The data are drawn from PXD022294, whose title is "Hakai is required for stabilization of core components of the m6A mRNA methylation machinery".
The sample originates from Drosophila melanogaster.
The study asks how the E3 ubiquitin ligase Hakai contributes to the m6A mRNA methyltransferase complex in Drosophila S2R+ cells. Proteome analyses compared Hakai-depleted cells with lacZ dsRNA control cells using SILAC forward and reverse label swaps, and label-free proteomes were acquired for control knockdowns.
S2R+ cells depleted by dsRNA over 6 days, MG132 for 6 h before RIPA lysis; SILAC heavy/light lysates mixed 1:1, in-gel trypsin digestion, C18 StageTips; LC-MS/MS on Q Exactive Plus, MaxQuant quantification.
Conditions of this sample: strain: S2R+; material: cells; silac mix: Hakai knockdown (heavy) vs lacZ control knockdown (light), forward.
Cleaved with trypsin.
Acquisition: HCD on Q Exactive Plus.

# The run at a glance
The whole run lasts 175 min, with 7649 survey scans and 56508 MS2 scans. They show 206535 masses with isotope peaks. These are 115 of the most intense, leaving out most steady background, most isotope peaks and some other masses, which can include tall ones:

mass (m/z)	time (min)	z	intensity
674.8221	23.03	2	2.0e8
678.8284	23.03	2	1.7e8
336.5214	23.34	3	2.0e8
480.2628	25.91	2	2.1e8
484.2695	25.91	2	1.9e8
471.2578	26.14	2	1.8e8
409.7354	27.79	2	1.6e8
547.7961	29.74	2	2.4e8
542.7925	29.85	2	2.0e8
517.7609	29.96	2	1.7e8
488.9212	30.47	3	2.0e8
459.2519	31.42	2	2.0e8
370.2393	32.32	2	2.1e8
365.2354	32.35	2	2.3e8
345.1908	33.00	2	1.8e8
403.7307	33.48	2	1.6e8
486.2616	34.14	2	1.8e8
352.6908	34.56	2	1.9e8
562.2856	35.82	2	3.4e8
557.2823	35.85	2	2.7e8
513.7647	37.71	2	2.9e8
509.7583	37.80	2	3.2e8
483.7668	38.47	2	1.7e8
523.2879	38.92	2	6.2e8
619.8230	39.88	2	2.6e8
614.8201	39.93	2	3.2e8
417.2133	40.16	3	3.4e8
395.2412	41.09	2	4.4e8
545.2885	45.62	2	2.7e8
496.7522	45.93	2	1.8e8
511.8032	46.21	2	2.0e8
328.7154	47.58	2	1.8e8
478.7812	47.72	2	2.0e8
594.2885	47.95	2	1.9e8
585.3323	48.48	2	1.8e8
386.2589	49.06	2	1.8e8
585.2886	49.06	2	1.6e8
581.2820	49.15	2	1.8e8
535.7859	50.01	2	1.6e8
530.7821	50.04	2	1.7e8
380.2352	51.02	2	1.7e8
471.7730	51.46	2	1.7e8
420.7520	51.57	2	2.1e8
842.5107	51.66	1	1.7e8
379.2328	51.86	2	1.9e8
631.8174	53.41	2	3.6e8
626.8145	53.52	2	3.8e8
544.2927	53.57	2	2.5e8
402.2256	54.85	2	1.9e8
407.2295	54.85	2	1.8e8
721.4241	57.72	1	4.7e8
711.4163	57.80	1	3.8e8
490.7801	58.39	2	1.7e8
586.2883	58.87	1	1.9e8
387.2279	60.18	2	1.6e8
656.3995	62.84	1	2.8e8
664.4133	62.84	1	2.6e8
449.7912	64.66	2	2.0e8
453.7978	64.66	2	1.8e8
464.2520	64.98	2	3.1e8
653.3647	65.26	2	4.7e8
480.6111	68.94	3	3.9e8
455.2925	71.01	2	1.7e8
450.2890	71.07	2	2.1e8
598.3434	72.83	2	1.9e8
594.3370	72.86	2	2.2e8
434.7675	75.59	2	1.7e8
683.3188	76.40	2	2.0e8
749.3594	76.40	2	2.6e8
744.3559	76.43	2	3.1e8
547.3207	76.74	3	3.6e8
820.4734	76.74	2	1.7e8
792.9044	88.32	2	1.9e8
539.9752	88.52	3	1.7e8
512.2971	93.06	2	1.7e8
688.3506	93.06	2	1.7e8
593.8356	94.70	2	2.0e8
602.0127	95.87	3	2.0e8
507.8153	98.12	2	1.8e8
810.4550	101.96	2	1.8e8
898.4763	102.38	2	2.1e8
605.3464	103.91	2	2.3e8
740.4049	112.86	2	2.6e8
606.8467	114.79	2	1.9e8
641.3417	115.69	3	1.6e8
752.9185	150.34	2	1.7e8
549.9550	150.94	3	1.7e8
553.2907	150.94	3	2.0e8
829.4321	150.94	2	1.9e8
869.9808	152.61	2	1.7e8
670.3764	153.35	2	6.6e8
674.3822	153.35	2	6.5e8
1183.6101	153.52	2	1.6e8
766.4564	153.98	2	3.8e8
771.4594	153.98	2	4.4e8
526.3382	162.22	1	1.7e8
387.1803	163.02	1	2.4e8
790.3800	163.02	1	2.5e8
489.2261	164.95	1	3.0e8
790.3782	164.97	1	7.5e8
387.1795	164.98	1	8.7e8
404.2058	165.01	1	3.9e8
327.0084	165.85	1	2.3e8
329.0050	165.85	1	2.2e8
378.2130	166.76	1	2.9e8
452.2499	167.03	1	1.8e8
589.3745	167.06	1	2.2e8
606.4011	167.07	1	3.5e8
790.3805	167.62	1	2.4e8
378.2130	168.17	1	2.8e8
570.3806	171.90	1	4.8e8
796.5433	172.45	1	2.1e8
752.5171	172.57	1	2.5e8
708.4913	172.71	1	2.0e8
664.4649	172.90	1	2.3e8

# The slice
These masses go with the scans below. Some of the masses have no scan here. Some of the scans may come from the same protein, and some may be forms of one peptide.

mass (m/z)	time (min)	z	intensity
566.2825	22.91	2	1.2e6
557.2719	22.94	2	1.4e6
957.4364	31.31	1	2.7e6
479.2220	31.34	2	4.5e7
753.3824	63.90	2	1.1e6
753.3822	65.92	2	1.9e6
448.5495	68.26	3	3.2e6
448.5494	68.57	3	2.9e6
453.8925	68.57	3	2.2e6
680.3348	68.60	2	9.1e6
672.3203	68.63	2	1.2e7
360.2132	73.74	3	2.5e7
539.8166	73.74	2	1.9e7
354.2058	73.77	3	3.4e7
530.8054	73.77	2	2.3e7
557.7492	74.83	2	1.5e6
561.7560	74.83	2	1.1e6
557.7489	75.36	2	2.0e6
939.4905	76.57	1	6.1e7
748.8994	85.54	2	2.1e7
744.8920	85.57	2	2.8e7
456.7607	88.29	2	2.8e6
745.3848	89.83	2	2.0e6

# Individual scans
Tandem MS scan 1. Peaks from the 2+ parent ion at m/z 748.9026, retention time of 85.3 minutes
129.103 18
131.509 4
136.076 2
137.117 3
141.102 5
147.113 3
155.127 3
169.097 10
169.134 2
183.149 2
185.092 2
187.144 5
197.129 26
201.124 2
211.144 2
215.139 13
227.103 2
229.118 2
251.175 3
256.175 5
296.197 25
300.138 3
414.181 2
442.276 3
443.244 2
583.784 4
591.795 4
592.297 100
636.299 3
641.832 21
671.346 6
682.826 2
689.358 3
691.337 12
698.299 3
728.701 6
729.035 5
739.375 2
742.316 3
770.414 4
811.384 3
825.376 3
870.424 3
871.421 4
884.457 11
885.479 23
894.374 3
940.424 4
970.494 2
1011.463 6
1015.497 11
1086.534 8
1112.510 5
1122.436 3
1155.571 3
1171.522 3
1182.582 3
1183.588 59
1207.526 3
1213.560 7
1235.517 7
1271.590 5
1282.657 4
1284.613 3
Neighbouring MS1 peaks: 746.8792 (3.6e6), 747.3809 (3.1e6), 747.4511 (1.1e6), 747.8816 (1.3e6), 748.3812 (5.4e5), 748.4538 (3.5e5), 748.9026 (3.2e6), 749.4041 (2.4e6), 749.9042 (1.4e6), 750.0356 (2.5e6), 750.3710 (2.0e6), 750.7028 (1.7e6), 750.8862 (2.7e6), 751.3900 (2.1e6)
Proposed peptide: LTVPAMNVNDSVTK(+8), probability 99%
Protein: Adenosylhomocysteinase-like 1 (AhcyL1, Q9VZX9)
Matched peaks: y1 155.127, y2 256.175, y4 442.276, y6 671.346, y7 770.414, y8 884.457, y9 1015.497, y10 1086.534, y11 1183.588, y11 2+ 592.297, y12 1282.657, y12 2+ 641.832, b2 215.139, y1-H2O 137.117, y11-NH3 2+ 583.784, b2-H2O 197.129, b3-H2O 296.197, a2 187.144, PA-CO internal 141.102, PA internal 169.097, TV internal 201.124, PAM internal 300.138, PAMN internal 414.181

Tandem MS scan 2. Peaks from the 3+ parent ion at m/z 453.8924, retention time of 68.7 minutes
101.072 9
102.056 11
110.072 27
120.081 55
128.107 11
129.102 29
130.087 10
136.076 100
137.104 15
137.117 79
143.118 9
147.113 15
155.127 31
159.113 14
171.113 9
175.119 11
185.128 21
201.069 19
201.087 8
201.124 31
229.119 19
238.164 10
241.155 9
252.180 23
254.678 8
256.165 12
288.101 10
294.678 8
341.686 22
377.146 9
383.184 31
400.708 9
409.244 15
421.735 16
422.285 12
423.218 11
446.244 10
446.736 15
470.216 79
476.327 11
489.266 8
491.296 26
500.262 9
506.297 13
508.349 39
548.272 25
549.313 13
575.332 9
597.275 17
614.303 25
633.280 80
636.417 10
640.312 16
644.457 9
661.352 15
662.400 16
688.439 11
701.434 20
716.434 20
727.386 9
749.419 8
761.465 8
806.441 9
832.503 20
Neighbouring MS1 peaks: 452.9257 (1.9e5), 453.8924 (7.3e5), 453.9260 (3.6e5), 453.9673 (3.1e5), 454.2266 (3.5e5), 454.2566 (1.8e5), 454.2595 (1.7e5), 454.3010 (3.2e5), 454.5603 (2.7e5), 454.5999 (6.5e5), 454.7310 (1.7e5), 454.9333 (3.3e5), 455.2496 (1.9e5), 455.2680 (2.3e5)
Proposed peptide: TK(+8)FDNLYSC(nem)K(+8), probability 99%
Protein: Adenosylhomocysteinase-like 1 (AhcyL1, Q9VZX9)
Matched peaks: y1 155.127, y2 383.184, y3 470.216, y4 633.280, b2 238.164, b4 500.262, b5 614.303, b6 727.386, y1-H2O 137.117, b5-NH3 597.275, FDN internal 377.146, imm(F) 120.081, imm(Y) 136.076

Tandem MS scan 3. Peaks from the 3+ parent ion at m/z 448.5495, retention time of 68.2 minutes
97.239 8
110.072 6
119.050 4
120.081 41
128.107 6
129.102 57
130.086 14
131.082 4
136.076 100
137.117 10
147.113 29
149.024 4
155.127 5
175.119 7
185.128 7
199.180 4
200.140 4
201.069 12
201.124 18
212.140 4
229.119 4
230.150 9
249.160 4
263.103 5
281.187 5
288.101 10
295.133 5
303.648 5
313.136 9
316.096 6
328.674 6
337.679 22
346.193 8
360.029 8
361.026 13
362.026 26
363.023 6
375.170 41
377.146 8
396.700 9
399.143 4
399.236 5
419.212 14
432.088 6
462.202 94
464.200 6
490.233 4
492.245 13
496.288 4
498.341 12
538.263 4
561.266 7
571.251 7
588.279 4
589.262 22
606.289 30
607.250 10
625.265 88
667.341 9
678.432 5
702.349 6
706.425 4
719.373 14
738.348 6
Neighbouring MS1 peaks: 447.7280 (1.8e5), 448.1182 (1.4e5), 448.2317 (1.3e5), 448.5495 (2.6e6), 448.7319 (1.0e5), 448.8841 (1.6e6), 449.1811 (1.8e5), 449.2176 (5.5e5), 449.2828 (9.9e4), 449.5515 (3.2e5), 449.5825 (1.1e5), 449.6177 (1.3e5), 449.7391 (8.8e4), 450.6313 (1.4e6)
Proposed peptide: TKFDNLYSC(nem)K, probability 99%
Protein: Adenosylhomocysteinase-like 1 (AhcyL1, Q9VZX9)
Matched peaks: y1 147.113, y2 375.170, y3 462.202, y4 625.265, y4 2+ 313.136, y5 738.348, b2 230.150, b4 492.245, b5 606.289, b5 2+ 303.648, b6 719.373, y1-H2O 129.102, y1-NH3 130.086, y4-H2O 607.250, b2-H2O 212.140, b5-H2O 588.279, b5-NH3 589.262, b5-NH3 2+ 295.133, b6-NH3 702.349, FD internal 263.103, SC(nem)-CO internal 288.101, SC(nem) internal 316.096, FDN internal 377.146, FDNL internal 490.233, imm(F) 120.081, imm(Y) 136.076

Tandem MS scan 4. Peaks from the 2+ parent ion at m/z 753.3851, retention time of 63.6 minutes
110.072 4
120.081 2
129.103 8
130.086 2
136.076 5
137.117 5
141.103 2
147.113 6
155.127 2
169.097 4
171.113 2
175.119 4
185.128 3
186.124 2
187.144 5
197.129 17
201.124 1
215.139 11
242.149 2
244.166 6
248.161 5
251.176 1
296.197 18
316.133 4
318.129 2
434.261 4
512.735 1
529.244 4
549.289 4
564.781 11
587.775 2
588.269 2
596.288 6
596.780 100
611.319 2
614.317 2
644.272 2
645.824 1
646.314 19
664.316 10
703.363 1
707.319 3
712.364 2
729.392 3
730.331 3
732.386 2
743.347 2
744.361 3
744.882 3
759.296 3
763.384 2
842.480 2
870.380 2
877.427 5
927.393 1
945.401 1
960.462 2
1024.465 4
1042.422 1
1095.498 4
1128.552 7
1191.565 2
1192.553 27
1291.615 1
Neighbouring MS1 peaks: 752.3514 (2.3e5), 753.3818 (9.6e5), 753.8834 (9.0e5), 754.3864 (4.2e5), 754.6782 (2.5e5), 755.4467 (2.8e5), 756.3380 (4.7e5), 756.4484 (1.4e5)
Against scan 1, this peptide measures about 8.96 Da heavier. Recurring here: that scan's b2. Moved by the same mass, divided by the ion's charge: that scan's y9 to 1024.465, y10 to 1095.498, y11 to 1192.553, y11 2+ to 596.780, y12 to 1291.615.
Proposed peptide: LTVPAM(ox)NVN(deam)DSVTK, probability 98%
Protein: Adenosylhomocysteinase-like 1 (AhcyL1, Q9VZX9)
Matched peaks: y1 147.113, y2 248.161, y4 434.261, y5 549.289, y6 664.316, y7 763.384, y8 877.427, y9 1024.465, y9 2+ 512.735, y10 1095.498, y11 1192.553, y11 2+ 596.780, y12 1291.615, y12 2+ 646.314, b2 215.139, y1-H2O 129.103, y1-NH3 130.086, y9-CH4SO 960.462, y11-CH4SO 1128.552, y11-CH4SO 2+ 564.781, y11-H2O 2+ 587.775, y11-NH3 2+ 588.269, y12-CH4SO 2+ 614.317, b2-H2O 197.129, b3-H2O 296.197, b6-H2O 611.319, a2 187.144, PA-CO internal 141.103, PA internal 169.097, TV internal 201.124, PAM(ox) internal 316.133, PAM(ox)NV internal 529.244, PAM(ox)NVN(deam) internal 644.272

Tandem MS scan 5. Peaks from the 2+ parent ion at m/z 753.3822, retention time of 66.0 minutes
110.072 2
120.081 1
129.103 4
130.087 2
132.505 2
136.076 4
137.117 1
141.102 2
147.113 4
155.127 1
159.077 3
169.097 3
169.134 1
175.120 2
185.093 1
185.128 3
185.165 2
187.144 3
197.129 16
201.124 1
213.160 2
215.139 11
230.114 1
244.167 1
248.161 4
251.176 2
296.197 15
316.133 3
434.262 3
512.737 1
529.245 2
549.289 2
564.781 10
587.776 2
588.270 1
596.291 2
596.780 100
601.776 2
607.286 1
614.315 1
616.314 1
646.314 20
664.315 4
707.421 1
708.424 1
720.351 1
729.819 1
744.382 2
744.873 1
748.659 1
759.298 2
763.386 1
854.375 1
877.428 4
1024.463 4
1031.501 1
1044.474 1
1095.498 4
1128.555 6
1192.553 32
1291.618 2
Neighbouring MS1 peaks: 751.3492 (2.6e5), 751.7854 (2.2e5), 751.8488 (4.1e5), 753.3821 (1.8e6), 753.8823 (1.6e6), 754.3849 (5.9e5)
Same precursor as scan 4, but 2 min later. The peaks in common include that scan's y8, y9, y9 2+, y10, y11, y11 2+, y12 and y12 2+.
Proposed peptide: LTVPAM(ox)NVN(deam)DSVTK, probability 98%
Protein: Adenosylhomocysteinase-like 1 (AhcyL1, Q9VZX9)
Matched peaks: y1 147.113, y2 248.161, y4 434.262, y5 549.289, y6 664.315, y7 763.386, y8 877.428, y9 1024.463, y9 2+ 512.737, y10 1095.498, y11 1192.553, y11 2+ 596.780, y12 1291.618, y12 2+ 646.314, b2 215.139, y1-H2O 129.103, y1-NH3 130.087, y10-CH4SO 1031.501, y11-CH4SO 1128.555, y11-CH4SO 2+ 564.781, y11-H2O 2+ 587.776, y11-NH3 2+ 588.270, y12-CH4SO 2+ 614.315, b2-H2O 197.129, b3-H2O 296.197, a2 187.144, precursor-H2O 2+ 744.382, precursor-NH3 2+ 744.873, PA-CO internal 141.102, PA internal 169.097, TV internal 201.124, PAM(ox) internal 316.133, PAM(ox)NV internal 529.245

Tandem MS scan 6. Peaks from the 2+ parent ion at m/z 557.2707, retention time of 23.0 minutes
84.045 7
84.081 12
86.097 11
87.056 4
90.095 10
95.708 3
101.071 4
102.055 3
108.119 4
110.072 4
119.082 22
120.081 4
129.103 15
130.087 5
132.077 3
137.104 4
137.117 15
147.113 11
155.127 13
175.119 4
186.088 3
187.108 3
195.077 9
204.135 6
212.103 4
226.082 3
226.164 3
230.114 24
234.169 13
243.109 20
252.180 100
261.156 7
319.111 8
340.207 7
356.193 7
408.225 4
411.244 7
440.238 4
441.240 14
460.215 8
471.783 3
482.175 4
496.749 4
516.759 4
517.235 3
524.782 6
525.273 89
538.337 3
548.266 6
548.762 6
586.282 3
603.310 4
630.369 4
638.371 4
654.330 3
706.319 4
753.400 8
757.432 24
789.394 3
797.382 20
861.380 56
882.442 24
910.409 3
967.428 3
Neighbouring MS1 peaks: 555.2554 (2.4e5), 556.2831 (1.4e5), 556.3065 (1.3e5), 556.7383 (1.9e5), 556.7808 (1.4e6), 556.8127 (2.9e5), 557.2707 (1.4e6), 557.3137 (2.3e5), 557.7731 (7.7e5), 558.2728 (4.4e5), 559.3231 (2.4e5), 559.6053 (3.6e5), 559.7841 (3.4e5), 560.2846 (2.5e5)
Proposed peptide: RSTDVM(ox)FGGK, probability 90%
Protein: Adenosylhomocysteinase-like 1 (AhcyL1, Q9VZX9)
Matched peaks: y1 147.113, y2 204.135, y3 261.156, y4 408.225, y6 654.330, b4 460.215, b6 706.319, b8 910.409, b9 967.428, y1-H2O 129.103, y1-NH3 130.087, y2-NH3 187.108, b7-CH4SO 789.394, precursor-CH4SO 2+ 525.273, precursor-H2O 2+ 548.266, precursor-NH3 2+ 548.762, imm(K-NH3) 84.081, imm(F) 120.081

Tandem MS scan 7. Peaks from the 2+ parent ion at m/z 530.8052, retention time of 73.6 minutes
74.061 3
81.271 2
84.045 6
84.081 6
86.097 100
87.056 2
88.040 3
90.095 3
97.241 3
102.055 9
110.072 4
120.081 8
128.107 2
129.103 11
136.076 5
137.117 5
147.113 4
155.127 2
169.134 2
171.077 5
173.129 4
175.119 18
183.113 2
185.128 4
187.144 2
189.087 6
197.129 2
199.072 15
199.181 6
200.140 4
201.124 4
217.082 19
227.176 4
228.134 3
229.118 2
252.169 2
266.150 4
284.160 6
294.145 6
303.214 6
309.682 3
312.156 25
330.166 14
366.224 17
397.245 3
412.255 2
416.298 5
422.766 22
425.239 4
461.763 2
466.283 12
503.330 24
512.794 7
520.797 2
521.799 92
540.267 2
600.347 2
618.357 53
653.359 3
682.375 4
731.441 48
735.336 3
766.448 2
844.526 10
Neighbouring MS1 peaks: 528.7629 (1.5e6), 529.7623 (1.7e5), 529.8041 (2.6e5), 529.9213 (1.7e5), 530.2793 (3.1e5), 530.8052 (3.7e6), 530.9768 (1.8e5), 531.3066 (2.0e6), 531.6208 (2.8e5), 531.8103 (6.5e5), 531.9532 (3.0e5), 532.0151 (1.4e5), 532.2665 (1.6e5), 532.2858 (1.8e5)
Proposed peptide: ESILDSLKR, probability 99%
Protein: Adenosylhomocysteinase-like 1 (AhcyL1, Q9VZX9)
Matched peaks: y1 175.119, y2 303.214, y3 416.298, y4 503.330, y4 2+ 252.169, y5 618.357, y5 2+ 309.682, y6 731.441, y6 2+ 366.224, y7 844.526, y7 2+ 422.766, y8 2+ 466.283, b2 217.082, b3 330.166, y5-H2O 600.347, b2-H2O 199.072, b3-H2O 312.156, b4-H2O 425.239, b5-H2O 540.267, a1 102.055, a2 189.087, precursor-H2O 2+ 521.799, SI-CO internal 173.129, SI-H2O internal 183.113, IL-CO internal 199.181, SI internal 201.124, IL internal 227.176, LD internal 229.118, imm(E-H2O) 84.045, imm(K-NH3) 84.081, imm(L/I) 86.097, imm(D) 88.040

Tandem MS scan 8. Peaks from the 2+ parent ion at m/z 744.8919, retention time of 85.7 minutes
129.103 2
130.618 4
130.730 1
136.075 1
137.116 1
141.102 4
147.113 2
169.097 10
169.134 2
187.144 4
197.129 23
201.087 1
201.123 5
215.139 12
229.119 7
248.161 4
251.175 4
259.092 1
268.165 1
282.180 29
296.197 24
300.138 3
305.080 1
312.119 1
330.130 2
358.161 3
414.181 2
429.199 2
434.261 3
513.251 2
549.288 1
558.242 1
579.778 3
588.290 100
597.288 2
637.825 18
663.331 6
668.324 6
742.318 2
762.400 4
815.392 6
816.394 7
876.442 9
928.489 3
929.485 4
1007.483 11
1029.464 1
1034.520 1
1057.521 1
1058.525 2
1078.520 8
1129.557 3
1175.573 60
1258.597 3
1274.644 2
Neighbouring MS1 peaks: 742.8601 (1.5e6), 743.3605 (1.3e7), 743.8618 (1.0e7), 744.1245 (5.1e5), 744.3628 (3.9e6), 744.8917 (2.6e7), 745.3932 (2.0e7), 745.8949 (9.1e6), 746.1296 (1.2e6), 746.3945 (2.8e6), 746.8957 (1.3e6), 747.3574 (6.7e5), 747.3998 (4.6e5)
Against scan 1, the neutral mass is about 8.02 Da lighter. The peaks in common include scan 1's b2. Moved by the same mass: scan 1's y2 to 248.161, y4 to 434.261, y6 to 663.331, y7 to 762.400, y8 to 876.442.
Proposed peptide: LTVPAMNVNDSVTK, probability 99%
Protein: Adenosylhomocysteinase-like 1 (AhcyL1, Q9VZX9)
Matched peaks: y1 147.113, y2 248.161, y4 434.261, y5 549.288, y6 663.331, y7 762.400, y8 876.442, y9 1007.483, y10 1078.520, y11 1175.573, y11 2+ 588.290, y12 1274.644, y12 2+ 637.825, b2 215.139, y1-H2O 129.103, y11-NH3 2+ 579.778, b2-H2O 197.129, b3-H2O 296.197, a2 187.144, PA-CO internal 141.102, PA internal 169.097, TV internal 201.123, VPA internal 268.165, PAM internal 300.138, PAMN internal 414.181, PAMNV internal 513.251

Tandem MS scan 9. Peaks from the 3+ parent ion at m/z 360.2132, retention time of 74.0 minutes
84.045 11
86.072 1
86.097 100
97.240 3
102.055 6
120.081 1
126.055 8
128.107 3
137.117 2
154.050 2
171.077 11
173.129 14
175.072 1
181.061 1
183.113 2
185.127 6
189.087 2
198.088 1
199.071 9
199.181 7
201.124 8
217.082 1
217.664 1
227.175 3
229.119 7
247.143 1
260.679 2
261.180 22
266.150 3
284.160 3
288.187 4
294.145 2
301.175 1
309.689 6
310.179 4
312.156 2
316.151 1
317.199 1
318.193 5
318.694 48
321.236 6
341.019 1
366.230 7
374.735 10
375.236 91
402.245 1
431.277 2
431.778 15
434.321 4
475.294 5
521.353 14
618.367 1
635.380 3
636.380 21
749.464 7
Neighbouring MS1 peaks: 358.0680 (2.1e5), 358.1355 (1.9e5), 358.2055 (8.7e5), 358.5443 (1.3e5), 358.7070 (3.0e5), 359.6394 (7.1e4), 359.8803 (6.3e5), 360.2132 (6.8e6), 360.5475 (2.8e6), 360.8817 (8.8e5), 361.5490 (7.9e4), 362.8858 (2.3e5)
Against scan 7, the neutral mass is about 18.02 Da heavier. Recurring here: scan 7's b2. Shifted by that mass, divided by the ion's charge: that scan's y2 to 321.236, y3 to 434.321, y4 to 521.353, y4 2+ to 261.180, y5 to 636.380.
Proposed peptide: ESILDSLK(+8)R(+10), probability 99%
Protein: Adenosylhomocysteinase-like 1 (AhcyL1, Q9VZX9)
Matched peaks: y1 185.127, y2 321.236, y3 434.321, y3 2+ 217.664, y4 521.353, y4 2+ 261.180, y5 636.380, y5 2+ 318.694, y6 749.464, y6 2+ 375.236, y7 2+ 431.778, y7 3+ 288.187, y8 2+ 475.294, y8 3+ 317.199, b2 217.082, y5-H2O 618.367, y5-H2O 2+ 309.689, y5-NH3 2+ 310.179, y6-H2O 2+ 366.230, b2-H2O 199.071, b3-H2O 312.156, a1 102.055, a2 189.087, SI-CO internal 173.129, SI-H2O internal 183.113, IL-CO internal 199.181, SI internal 201.124, IL internal 227.175, LD internal 229.119, LDS internal 316.151, imm(E-H2O) 84.045, imm(L/I) 86.097

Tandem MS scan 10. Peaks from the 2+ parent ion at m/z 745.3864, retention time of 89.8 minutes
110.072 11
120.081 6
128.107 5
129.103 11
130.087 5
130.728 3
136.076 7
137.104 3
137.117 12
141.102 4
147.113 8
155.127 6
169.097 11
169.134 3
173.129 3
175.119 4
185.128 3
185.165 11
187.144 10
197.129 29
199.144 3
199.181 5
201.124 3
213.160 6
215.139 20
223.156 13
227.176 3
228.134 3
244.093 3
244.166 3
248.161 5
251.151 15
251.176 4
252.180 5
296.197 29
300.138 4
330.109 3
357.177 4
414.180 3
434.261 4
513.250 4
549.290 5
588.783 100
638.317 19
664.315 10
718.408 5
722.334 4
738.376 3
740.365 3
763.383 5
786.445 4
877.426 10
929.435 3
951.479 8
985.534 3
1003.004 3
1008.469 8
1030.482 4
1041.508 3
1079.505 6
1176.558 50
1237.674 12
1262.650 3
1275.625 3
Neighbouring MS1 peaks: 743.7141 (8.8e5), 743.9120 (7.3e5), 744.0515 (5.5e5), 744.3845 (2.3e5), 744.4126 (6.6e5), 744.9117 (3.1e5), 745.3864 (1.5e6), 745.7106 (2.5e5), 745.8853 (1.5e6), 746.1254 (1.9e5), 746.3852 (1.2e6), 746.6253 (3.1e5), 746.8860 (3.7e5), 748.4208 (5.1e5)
Relative to scan 8, the neutral mass is about 0.99 Da heavier. Shared peaks include scan 8's b2, y1, y2, y4 and y5. Shifted by that mass: scan 8's y6 to 664.315, y7 to 763.383, y8 to 877.426, y9 to 1008.469, y10 to 1079.505.
Proposed peptide: LTVPAMNVN(deam)DSVTK, probability 99%
Protein: Adenosylhomocysteinase-like 1 (AhcyL1, Q9VZX9)
Matched peaks: y1 147.113, y2 248.161, y4 434.261, y5 549.290, y6 664.315, y7 763.383, y8 877.426, y9 1008.469, y10 1079.505, y11 1176.558, y11 2+ 588.783, y12 1275.625, y12 2+ 638.317, b2 215.139, y1-H2O 129.103, y1-NH3 130.087, b2-H2O 197.129, b3-H2O 296.197, a2 187.144, PA-CO internal 141.102, PA internal 169.097, TV-CO internal 173.129, TV internal 201.124, PAM internal 300.138, PAMN internal 414.180, PAMNV internal 513.250

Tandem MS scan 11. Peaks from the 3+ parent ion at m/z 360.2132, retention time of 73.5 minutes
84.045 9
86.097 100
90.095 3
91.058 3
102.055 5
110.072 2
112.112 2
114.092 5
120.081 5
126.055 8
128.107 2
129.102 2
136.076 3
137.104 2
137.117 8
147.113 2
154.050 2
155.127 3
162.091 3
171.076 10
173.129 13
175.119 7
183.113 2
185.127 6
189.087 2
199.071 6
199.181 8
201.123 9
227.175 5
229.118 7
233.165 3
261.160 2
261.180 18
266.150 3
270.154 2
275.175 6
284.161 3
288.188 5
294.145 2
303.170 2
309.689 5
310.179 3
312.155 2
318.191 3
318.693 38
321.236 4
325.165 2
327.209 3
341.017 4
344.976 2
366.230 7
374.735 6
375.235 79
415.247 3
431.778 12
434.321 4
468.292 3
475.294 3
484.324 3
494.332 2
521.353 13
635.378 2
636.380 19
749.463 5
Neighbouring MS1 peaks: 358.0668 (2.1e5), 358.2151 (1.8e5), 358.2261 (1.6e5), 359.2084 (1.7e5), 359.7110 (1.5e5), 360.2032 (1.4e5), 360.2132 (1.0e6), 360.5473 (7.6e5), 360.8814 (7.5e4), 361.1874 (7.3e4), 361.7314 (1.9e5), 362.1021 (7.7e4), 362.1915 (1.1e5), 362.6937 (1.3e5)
Same precursor as scan 9 and at about the same time. Shared peaks include scan 9's y4 2+, y5, y5 2+, y6, y6 2+, y7 2+, y7 3+ and y8 2+.
Proposed peptide: ESILDSLK(+8)R(+10), probability 99%
Protein: Adenosylhomocysteinase-like 1 (AhcyL1, Q9VZX9)
Matched peaks: y1 185.127, y2 321.236, y3 434.321, y4 521.353, y4 2+ 261.180, y5 636.380, y5 2+ 318.693, y6 749.463, y6 2+ 375.235, y7 2+ 431.778, y7 3+ 288.188, y8 2+ 475.294, y5-H2O 2+ 309.689, y5-NH3 2+ 310.179, y6-H2O 2+ 366.230, b2-H2O 199.071, b3-H2O 312.155, a1 102.055, a2 189.087, SI-CO internal 173.129, SI-H2O internal 183.113, IL-CO internal 199.181, SI internal 201.123, IL internal 227.175, LD internal 229.118, imm(E-H2O) 84.045, imm(L/I) 86.097

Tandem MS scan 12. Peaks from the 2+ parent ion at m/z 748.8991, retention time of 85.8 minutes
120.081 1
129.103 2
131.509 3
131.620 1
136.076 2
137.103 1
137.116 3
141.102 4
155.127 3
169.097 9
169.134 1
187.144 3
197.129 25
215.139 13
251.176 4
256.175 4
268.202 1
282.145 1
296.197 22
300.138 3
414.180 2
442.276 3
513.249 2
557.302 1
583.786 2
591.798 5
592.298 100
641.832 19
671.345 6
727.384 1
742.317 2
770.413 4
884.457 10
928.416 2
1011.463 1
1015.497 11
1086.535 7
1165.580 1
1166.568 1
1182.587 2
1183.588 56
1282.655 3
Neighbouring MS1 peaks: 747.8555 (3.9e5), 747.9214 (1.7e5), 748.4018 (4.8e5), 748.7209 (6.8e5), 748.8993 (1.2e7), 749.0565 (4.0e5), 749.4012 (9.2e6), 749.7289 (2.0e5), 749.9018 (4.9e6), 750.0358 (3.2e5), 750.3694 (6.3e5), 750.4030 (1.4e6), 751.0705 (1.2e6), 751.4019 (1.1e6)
Same precursor as scan 1 and at about the same time. The peaks in common include scan 1's y7, y8, y9, y10, y11, y11 2+, y12 and y12 2+.
Proposed peptide: LTVPAMNVNDSVTK(+8), probability 99%
Protein: Adenosylhomocysteinase-like 1 (AhcyL1, Q9VZX9)
Matched peaks: y1 155.127, y2 256.175, y4 442.276, y5 557.302, y6 671.345, y7 770.413, y8 884.457, y9 1015.497, y10 1086.535, y11 1183.588, y11 2+ 592.298, y12 1282.655, y12 2+ 641.832, b2 215.139, b7 727.384, y1-H2O 137.116, y11-H2O 1165.580, y11-NH3 1166.568, y11-NH3 2+ 583.786, b2-H2O 197.129, b3-H2O 296.197, a2 187.144, PA-CO internal 141.102, PA internal 169.097, PAM internal 300.138, PAMN internal 414.180, PAMNV internal 513.249

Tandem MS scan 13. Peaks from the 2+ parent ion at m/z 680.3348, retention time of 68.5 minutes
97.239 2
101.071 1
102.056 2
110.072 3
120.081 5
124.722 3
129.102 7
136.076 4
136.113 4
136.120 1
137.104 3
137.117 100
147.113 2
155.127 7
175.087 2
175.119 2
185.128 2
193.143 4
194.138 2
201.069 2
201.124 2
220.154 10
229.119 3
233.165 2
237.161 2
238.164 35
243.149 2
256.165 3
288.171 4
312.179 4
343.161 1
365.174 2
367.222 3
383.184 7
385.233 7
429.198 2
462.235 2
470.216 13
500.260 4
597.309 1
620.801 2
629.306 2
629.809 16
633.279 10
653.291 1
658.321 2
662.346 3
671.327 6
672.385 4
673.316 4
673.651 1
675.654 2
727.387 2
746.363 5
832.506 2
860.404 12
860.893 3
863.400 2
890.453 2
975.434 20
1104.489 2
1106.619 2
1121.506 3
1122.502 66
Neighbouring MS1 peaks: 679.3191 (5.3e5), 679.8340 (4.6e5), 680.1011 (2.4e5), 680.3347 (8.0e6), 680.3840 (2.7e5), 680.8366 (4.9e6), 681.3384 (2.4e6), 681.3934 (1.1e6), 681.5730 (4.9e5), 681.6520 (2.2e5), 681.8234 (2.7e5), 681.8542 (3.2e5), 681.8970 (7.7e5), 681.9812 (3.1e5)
Same neutral mass as scan 2, at another charge and at about the same time. The peaks in common include that scan's b2, b4, b6, y1, y2, y3 and y4.
Proposed peptide: TK(+8)FDNLYSC(nem)K(+8), probability 99%
Protein: Adenosylhomocysteinase-like 1 (AhcyL1, Q9VZX9)
Matched peaks: y1 155.127, y2 383.184, y3 470.216, y4 633.279, y5 746.363, y6 860.404, y7 975.434, y8 1122.502, y9 2+ 629.809, b2 238.164, b3 385.233, b4 500.260, b6 727.387, b7 890.453, y1-H2O 137.117, y5-NH3 2+ 365.174, y8-H2O 1104.489, y9-H2O 2+ 620.801, b2-H2O 220.154, b3-H2O 367.222, precursor-H2O 2+ 671.327, DNL internal 343.161, imm(F) 120.081, imm(Y) 136.076

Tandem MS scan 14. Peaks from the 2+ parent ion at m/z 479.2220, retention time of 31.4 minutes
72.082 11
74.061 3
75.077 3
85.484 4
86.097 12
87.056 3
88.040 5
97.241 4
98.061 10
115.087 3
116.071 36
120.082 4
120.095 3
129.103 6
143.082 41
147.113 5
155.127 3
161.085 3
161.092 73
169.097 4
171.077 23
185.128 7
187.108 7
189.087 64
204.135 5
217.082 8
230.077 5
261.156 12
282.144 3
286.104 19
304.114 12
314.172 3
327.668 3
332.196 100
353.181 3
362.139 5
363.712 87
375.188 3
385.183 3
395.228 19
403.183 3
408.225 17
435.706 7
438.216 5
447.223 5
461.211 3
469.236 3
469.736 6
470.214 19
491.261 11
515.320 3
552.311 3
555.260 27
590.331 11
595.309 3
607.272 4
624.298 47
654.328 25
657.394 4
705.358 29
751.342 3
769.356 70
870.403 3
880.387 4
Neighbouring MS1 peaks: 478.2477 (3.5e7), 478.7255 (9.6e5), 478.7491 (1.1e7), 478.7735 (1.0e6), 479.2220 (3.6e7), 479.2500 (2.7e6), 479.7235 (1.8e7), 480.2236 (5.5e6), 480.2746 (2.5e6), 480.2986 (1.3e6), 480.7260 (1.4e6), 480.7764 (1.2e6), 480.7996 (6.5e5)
Relative to scan 6, the neutral mass is about 156.10 Da lighter. Recurring here: scan 6's y1, y2, y3, y4 and y6. Shifted by that mass: that scan's b4 to 304.114 (b3 here).
Proposed peptide: STDVM(ox)FGGK, probability 99%
Protein: Adenosylhomocysteinase-like 1 (AhcyL1, Q9VZX9)
Matched peaks: y1 147.113, y2 204.135, y3 261.156, y4 408.225, y5 555.260, y6 654.328, y6 2+ 327.668, y7 769.356, y7 2+ 385.183, y8 870.403, y8 2+ 435.706, b2 189.087, b3 304.114, b4 403.183, y1-H2O 129.103, y2-NH3 187.108, y5-CH4SO 491.261, y6-CH4SO 590.331, y7-CH4SO 705.358, y7-H2O 751.342, y7-CH4SO 2+ 353.181, b2-H2O 171.077, b3-H2O 286.104, a2 161.092, a4 375.188, precursor-CH4SO 2+ 447.223, precursor-H2O 2+ 470.214, TD internal 217.082, DVM(ox) internal 362.139, imm(V) 72.082, imm(T) 74.061, imm(D) 88.040, imm(F) 120.082

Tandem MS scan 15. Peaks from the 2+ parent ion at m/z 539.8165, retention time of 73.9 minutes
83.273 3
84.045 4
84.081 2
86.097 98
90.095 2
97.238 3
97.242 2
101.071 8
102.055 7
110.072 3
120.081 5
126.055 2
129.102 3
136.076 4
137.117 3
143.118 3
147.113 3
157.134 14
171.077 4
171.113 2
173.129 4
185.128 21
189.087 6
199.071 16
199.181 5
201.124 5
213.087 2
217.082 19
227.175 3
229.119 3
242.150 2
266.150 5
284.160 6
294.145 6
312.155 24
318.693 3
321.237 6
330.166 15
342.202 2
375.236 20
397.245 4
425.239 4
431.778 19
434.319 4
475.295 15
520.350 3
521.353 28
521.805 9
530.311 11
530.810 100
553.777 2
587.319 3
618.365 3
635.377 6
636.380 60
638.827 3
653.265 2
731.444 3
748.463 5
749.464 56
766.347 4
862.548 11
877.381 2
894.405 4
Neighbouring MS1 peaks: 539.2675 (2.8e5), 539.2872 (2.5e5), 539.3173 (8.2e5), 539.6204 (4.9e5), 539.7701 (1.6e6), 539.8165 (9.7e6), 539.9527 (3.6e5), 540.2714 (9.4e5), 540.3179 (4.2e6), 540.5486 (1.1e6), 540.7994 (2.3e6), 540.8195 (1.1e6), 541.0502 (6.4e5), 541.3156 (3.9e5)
The same neutral mass as scan 9, in a different charge state and at about the same time. The peaks in common include scan 9's y3, y4, y5, y5 2+, y6, y6 2+, y7 2+ and y8 2+.
Proposed peptide: ESILDSLK(+8)R(+10), probability 99%
Protein: Adenosylhomocysteinase-like 1 (AhcyL1, Q9VZX9)
Matched peaks: y1 185.128, y2 321.237, y3 434.319, y4 521.353, y5 636.380, y5 2+ 318.693, y6 749.464, y6 2+ 375.236, y7 862.548, y7 2+ 431.778, y8 2+ 475.295, b2 217.082, b3 330.166, y5-H2O 618.365, b2-H2O 199.071, b3-H2O 312.155, b4-H2O 425.239, a1 102.055, a2 189.087, precursor-H2O 2+ 530.810, SI-CO internal 173.129, IL-CO internal 199.181, SI internal 201.124, IL internal 227.175, LD internal 229.119, ILD internal 342.202, imm(E-H2O) 84.045, imm(L/I) 86.097

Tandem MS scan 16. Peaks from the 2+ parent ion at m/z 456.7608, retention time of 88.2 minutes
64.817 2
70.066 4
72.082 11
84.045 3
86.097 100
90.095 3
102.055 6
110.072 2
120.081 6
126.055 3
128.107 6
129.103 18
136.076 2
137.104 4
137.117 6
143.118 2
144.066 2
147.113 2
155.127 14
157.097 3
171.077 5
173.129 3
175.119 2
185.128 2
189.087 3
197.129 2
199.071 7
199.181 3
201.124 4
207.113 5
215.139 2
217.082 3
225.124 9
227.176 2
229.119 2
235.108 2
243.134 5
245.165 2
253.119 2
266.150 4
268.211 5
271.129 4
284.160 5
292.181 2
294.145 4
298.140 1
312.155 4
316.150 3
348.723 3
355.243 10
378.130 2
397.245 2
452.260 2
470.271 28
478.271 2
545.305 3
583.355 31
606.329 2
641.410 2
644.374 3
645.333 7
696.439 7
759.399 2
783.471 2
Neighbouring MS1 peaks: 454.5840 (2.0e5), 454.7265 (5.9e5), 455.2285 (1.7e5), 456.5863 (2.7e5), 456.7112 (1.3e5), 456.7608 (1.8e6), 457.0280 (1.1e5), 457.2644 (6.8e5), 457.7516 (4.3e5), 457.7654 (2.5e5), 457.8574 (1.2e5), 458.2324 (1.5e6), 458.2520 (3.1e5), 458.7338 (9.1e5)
Against scan 7, the neutral mass is about 148.09 Da lighter. Recurring here: scan 7's b2. Shifted by that mass: scan 7's y2 to 155.127 (y1 here), y3 to 268.211 (y2 here), y4 to 355.243 (y3 here), y5 to 470.271 (y4 here), y6 to 583.355 (y5 here).
Proposed peptide: ESILDSLK(+8), probability 99%
Protein: Adenosylhomocysteinase-like 1 (AhcyL1, Q9VZX9)
Matched peaks: y1 155.127, y2 268.211, y3 355.243, y4 470.271, y5 583.355, y5 2+ 292.181, y6 696.439, y6 2+ 348.723, y7 783.471, b2 217.082, y1-H2O 137.117, y4-H2O 452.260, b2-H2O 199.071, b3-H2O 312.155, a1 102.055, a2 189.087, SI-CO internal 173.129, IL-CO internal 199.181, SI internal 201.124, IL internal 227.176, LD internal 229.119, LDS-H2O internal 298.140, LDS internal 316.150, imm(E-H2O) 84.045, imm(L/I) 86.097

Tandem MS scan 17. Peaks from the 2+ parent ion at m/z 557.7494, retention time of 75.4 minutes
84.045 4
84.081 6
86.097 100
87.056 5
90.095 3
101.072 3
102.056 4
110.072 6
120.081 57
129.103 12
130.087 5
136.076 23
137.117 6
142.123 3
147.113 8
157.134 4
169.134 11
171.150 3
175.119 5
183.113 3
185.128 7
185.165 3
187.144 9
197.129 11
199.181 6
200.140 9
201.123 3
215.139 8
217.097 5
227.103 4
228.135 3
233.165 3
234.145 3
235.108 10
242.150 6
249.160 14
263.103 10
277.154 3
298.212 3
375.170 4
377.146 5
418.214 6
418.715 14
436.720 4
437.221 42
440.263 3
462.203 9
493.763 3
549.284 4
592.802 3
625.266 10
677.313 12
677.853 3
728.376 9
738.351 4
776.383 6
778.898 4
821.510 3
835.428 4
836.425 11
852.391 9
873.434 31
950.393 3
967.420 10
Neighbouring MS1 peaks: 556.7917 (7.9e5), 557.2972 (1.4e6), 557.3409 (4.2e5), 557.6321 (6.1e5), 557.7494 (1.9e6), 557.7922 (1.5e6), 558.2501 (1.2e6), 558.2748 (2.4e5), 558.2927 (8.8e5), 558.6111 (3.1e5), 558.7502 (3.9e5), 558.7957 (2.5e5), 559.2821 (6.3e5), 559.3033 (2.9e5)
Compared with scan 3, this peptide measures about 229.14 Da lighter. Recurring here: scan 3's y1, y2, y3, y4 and y5. Moved by the same mass: that scan's b4 to 263.103 (b2 here), b5 to 377.146 (b3 here).
Proposed peptide: FDNLYSC(nem)K, probability 99%
Protein: Adenosylhomocysteinase-like 1 (AhcyL1, Q9VZX9)
Matched peaks: y1 147.113, y2 375.170, y3 462.203, y4 625.266, y5 738.351, y6 852.391, y7 967.420, b2 263.103, b3 377.146, y1-H2O 129.103, y1-NH3 130.087, y7-NH3 950.393, a2 235.108, NL-CO internal 200.140, NL internal 228.135, LY-CO internal 249.160, LY internal 277.154, imm(K-NH3) 84.081, imm(L/I) 86.097, imm(N) 87.056, imm(F) 120.081, imm(Y) 136.076

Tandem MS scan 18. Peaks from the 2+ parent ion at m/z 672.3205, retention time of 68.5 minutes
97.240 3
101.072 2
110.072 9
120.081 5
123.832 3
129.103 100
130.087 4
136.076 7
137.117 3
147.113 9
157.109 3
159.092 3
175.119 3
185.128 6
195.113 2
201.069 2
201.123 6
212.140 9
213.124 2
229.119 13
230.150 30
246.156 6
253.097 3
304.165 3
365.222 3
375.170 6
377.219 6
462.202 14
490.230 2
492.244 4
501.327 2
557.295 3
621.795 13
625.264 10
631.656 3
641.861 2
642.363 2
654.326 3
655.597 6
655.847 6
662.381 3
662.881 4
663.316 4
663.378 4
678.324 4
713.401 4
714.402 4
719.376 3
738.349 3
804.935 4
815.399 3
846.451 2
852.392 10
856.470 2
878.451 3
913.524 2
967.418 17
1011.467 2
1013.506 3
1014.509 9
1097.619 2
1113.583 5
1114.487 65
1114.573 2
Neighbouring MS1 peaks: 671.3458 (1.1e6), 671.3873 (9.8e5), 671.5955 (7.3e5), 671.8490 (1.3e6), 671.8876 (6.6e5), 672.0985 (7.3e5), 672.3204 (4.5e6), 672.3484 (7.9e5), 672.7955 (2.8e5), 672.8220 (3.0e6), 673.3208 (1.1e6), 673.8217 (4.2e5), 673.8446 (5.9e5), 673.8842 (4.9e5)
Same neutral mass as scan 3, at another charge and at about the same time. The peaks in common include that scan's b2, b4, b6, y1, y2, y3, y4 and y5.
Proposed peptide: TKFDNLYSC(nem)K, probability 99%
Protein: Adenosylhomocysteinase-like 1 (AhcyL1, Q9VZX9)
Matched peaks: y1 147.113, y2 375.170, y3 462.202, y4 625.264, y5 738.349, y6 852.392, y7 967.418, y8 1114.487, y9 2+ 621.795, b2 230.150, b3 377.219, b4 492.244, b6 719.376, y1-H2O 129.103, y1-NH3 130.087, b2-H2O 212.140, b2-NH3 213.124, precursor-H2O 2+ 663.316, FDNL internal 490.230, imm(F) 120.081, imm(Y) 136.076

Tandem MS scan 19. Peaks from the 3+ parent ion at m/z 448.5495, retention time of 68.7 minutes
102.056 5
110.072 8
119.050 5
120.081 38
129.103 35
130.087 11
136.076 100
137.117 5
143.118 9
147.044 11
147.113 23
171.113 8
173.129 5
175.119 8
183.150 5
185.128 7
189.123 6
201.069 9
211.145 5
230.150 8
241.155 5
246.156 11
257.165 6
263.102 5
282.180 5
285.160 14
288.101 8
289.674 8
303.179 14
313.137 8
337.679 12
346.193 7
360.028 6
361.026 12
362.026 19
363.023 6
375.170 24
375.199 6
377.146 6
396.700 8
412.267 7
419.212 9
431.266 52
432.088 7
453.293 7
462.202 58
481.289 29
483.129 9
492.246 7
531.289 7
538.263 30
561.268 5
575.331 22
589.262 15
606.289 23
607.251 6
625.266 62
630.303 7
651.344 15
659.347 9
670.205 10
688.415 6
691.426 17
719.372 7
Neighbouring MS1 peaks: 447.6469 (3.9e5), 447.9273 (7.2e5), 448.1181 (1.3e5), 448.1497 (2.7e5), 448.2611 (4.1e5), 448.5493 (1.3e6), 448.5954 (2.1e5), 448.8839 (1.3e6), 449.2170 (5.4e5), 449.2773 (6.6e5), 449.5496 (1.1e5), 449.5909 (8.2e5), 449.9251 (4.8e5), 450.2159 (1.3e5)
Same precursor as scan 3 and at about the same time. The peaks in common include that scan's b4, b5, b6, y1, y2, y3, y4 and y4 2+.
Proposed peptide: TKFDNLYSC(nem)K, probability 99%
Protein: Adenosylhomocysteinase-like 1 (AhcyL1, Q9VZX9)
Matched peaks: y1 147.113, y2 375.170, y3 462.202, y4 625.266, y4 2+ 313.137, b2 230.150, b4 492.246, b5 606.289, b6 719.372, y1-H2O 129.103, y1-NH3 130.087, y4-H2O 607.251, b5-NH3 589.262, FD internal 263.102, FDN internal 377.146, imm(F) 120.081, imm(Y) 136.076
Probably mixed in: RPAGVPLIYEAR (3+, m/z 447.93): y1 175.119, y2 246.156, y3 375.199, b5 481.289, y4 538.263, y5 651.344, b7 691.426

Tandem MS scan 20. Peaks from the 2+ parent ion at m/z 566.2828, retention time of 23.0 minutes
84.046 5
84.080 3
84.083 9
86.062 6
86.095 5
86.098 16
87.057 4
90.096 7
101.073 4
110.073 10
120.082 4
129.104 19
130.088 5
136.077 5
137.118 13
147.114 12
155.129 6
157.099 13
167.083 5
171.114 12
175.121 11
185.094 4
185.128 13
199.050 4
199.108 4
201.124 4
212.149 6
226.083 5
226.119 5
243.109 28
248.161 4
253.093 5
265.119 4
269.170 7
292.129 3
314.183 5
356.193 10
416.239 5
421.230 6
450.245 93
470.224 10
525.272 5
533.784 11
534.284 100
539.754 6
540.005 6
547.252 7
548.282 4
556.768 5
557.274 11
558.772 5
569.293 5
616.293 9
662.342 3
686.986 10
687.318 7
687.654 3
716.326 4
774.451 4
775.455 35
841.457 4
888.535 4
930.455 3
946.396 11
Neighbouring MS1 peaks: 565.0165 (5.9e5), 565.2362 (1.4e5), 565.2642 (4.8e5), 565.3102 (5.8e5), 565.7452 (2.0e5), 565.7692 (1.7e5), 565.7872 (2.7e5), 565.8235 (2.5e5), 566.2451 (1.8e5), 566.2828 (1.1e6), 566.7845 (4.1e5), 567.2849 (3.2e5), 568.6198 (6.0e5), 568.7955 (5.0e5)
Proposed peptide: R(+10)STDVM(ox)FGGK(+8), probability 80% / other, probability 20%
Protein: Adenosylhomocysteinase-like 1 (AhcyL1, Q9VZX9), if the peptide is right
Matched peaks: y1 155.129, y2 212.149, y3 269.170, y4 416.239, y6 662.342, b4 470.224, b5 569.293, b6 716.326, y1-H2O 137.118, precursor-CH4SO 2+ 534.284, precursor-H2O 2+ 557.274, imm(F) 120.082

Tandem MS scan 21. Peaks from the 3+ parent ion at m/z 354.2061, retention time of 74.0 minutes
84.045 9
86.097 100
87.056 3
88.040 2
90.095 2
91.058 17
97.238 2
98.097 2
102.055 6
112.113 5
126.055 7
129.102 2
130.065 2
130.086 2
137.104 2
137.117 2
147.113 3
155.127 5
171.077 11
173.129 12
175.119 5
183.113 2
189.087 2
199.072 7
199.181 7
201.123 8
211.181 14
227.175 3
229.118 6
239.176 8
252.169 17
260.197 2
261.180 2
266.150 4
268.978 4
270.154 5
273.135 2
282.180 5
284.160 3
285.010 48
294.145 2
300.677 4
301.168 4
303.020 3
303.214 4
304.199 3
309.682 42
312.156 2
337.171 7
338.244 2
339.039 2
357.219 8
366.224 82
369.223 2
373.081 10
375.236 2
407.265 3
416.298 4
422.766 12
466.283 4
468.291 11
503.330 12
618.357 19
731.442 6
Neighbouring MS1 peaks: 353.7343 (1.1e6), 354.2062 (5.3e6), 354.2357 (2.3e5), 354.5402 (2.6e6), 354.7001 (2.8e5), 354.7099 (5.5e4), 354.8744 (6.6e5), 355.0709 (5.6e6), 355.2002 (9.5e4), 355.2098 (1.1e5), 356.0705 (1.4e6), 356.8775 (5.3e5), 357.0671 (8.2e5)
Same neutral mass as scan 7, at another charge and at about the same time. Recurring here: scan 7's y4, y4 2+, y5, y5 2+, y6, y6 2+, y7 2+ and y8 2+.
Proposed peptide: ESILDSLKR, probability 99%
Protein: Adenosylhomocysteinase-like 1 (AhcyL1, Q9VZX9)
Matched peaks: y1 175.119, y2 303.214, y3 416.298, y4 503.330, y4 2+ 252.169, y5 618.357, y5 2+ 309.682, y6 731.442, y6 2+ 366.224, y7 2+ 422.766, y7 3+ 282.180, y8 2+ 466.283, y5-H2O 2+ 300.677, y5-NH3 2+ 301.168, y6-H2O 2+ 357.219, b2-H2O 199.072, b3-H2O 312.156, a1 102.055, a2 189.087, SI-CO internal 173.129, SI-H2O internal 183.113, IL-CO internal 199.181, SI internal 201.123, IL internal 227.175, LD internal 229.118, imm(E-H2O) 84.045, imm(L/I) 86.097, imm(D) 88.040

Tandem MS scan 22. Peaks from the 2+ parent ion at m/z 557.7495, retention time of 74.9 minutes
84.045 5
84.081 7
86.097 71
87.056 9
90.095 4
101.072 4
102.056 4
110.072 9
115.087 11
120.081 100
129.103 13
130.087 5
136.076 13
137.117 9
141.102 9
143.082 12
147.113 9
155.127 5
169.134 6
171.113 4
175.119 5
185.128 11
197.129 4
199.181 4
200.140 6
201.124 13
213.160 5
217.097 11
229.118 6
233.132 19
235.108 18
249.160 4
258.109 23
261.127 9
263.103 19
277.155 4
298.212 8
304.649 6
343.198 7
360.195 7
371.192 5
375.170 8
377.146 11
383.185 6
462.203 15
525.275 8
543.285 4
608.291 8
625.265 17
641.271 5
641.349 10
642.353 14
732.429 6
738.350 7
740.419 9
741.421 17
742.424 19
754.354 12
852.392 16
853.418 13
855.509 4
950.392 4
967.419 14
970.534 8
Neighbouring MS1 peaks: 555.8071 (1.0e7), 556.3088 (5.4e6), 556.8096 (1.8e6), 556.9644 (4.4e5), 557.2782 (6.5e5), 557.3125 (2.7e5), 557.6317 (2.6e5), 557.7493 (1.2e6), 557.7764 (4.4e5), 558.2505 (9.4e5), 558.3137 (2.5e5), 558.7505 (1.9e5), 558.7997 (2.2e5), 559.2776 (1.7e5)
Same precursor as scan 17. The peaks in common include that scan's b3, y1, y2, y3, y4, y5, y6 and y7.
Proposed peptide: FDNLYSC(nem)K, probability 99%
Protein: Adenosylhomocysteinase-like 1 (AhcyL1, Q9VZX9)
Matched peaks: y1 147.113, y2 375.170, y3 462.203, y4 625.265, y5 738.350, y6 852.392, y7 967.419, b2 263.103, b3 377.146, y1-H2O 129.103, y1-NH3 130.087, y7-NH3 950.392, a2 235.108, LY-CO internal 249.160, LY internal 277.155, imm(K-NH3) 84.081, imm(L/I) 86.097, imm(N) 87.056, imm(F) 120.081, imm(Y) 136.076

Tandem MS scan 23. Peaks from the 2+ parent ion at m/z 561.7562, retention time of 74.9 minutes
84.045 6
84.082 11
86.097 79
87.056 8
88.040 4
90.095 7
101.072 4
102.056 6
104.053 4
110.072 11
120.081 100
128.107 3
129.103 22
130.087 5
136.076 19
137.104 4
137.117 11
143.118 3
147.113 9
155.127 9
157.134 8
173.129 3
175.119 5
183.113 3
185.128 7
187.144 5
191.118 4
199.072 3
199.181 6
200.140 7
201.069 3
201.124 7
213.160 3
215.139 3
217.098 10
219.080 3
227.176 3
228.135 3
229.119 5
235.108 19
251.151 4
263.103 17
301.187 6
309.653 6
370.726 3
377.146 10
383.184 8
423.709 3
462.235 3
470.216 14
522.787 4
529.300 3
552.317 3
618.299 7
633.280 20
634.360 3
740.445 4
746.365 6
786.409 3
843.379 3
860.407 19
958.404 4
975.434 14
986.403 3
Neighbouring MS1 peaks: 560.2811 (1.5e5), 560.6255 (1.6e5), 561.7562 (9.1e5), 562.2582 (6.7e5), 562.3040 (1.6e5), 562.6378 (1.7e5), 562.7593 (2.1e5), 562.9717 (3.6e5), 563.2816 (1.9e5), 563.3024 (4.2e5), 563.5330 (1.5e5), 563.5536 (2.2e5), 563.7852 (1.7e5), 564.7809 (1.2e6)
Compared with scan 22, the neutral mass is about 8.01 Da heavier. Recurring here: scan 22's b2 and b3. Shifted by that mass: scan 22's y1 to 155.127, y2 to 383.184, y3 to 470.216, y4 to 633.280, y5 to 746.365.
Proposed peptide: FDNLYSC(nem)K(+8), probability 99%
Protein: Adenosylhomocysteinase-like 1 (AhcyL1, Q9VZX9)
Matched peaks: y1 155.127, y2 383.184, y3 470.216, y4 633.280, y5 746.365, y6 860.407, y7 975.434, b2 263.103, b3 377.146, y1-H2O 137.117, y6-NH3 843.379, y7-NH3 958.404, a2 235.108, NL-CO internal 200.140, NL internal 228.135, imm(L/I) 86.097, imm(N) 87.056, imm(D) 88.040, imm(F) 120.081, imm(Y) 136.076

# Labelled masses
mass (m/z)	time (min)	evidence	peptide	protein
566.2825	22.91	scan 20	R(+10)STDVM(ox)FGGK(+8) (uncertain)	AhcyL1, if the peptide is right
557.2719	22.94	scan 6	RSTDVM(ox)FGGK	AhcyL1
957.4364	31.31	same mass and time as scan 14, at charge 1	STDVM(ox)FGGK	AhcyL1
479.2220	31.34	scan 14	STDVM(ox)FGGK	AhcyL1
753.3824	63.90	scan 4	LTVPAM(ox)NVN(deam)DSVTK	AhcyL1
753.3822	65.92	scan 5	LTVPAM(ox)NVN(deam)DSVTK	AhcyL1
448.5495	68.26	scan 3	TKFDNLYSC(nem)K	AhcyL1
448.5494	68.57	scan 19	TKFDNLYSC(nem)K	AhcyL1
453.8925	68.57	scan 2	TK(+8)FDNLYSC(nem)K(+8)	AhcyL1
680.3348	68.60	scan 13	TK(+8)FDNLYSC(nem)K(+8)	AhcyL1
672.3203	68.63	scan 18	TKFDNLYSC(nem)K	AhcyL1
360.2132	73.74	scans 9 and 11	ESILDSLK(+8)R(+10)	AhcyL1
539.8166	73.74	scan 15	ESILDSLK(+8)R(+10)	AhcyL1
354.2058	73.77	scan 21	ESILDSLKR	AhcyL1
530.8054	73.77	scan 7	ESILDSLKR	AhcyL1
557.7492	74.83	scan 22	FDNLYSC(nem)K	AhcyL1
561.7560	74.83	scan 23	FDNLYSC(nem)K(+8)	AhcyL1
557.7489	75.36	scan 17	FDNLYSC(nem)K	AhcyL1
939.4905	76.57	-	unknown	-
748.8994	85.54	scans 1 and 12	LTVPAMNVNDSVTK(+8)	AhcyL1
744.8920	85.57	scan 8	LTVPAMNVNDSVTK	AhcyL1
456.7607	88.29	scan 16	ESILDSLK(+8)	AhcyL1
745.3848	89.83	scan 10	LTVPAMNVN(deam)DSVTK	AhcyL1

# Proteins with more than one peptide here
- Scans 1, 2, 3, 4, 5, 6, 7, 8, 9, 10, 11, 12, 13, 14, 15, 16, 17, 18, 19, 21, 22 and 23: 7 peptides of Adenosylhomocysteinase-like 1 (AhcyL1, Q9VZX9). These scans cover residues 262-303 of its 521 residues. Scan 20 may belong here too.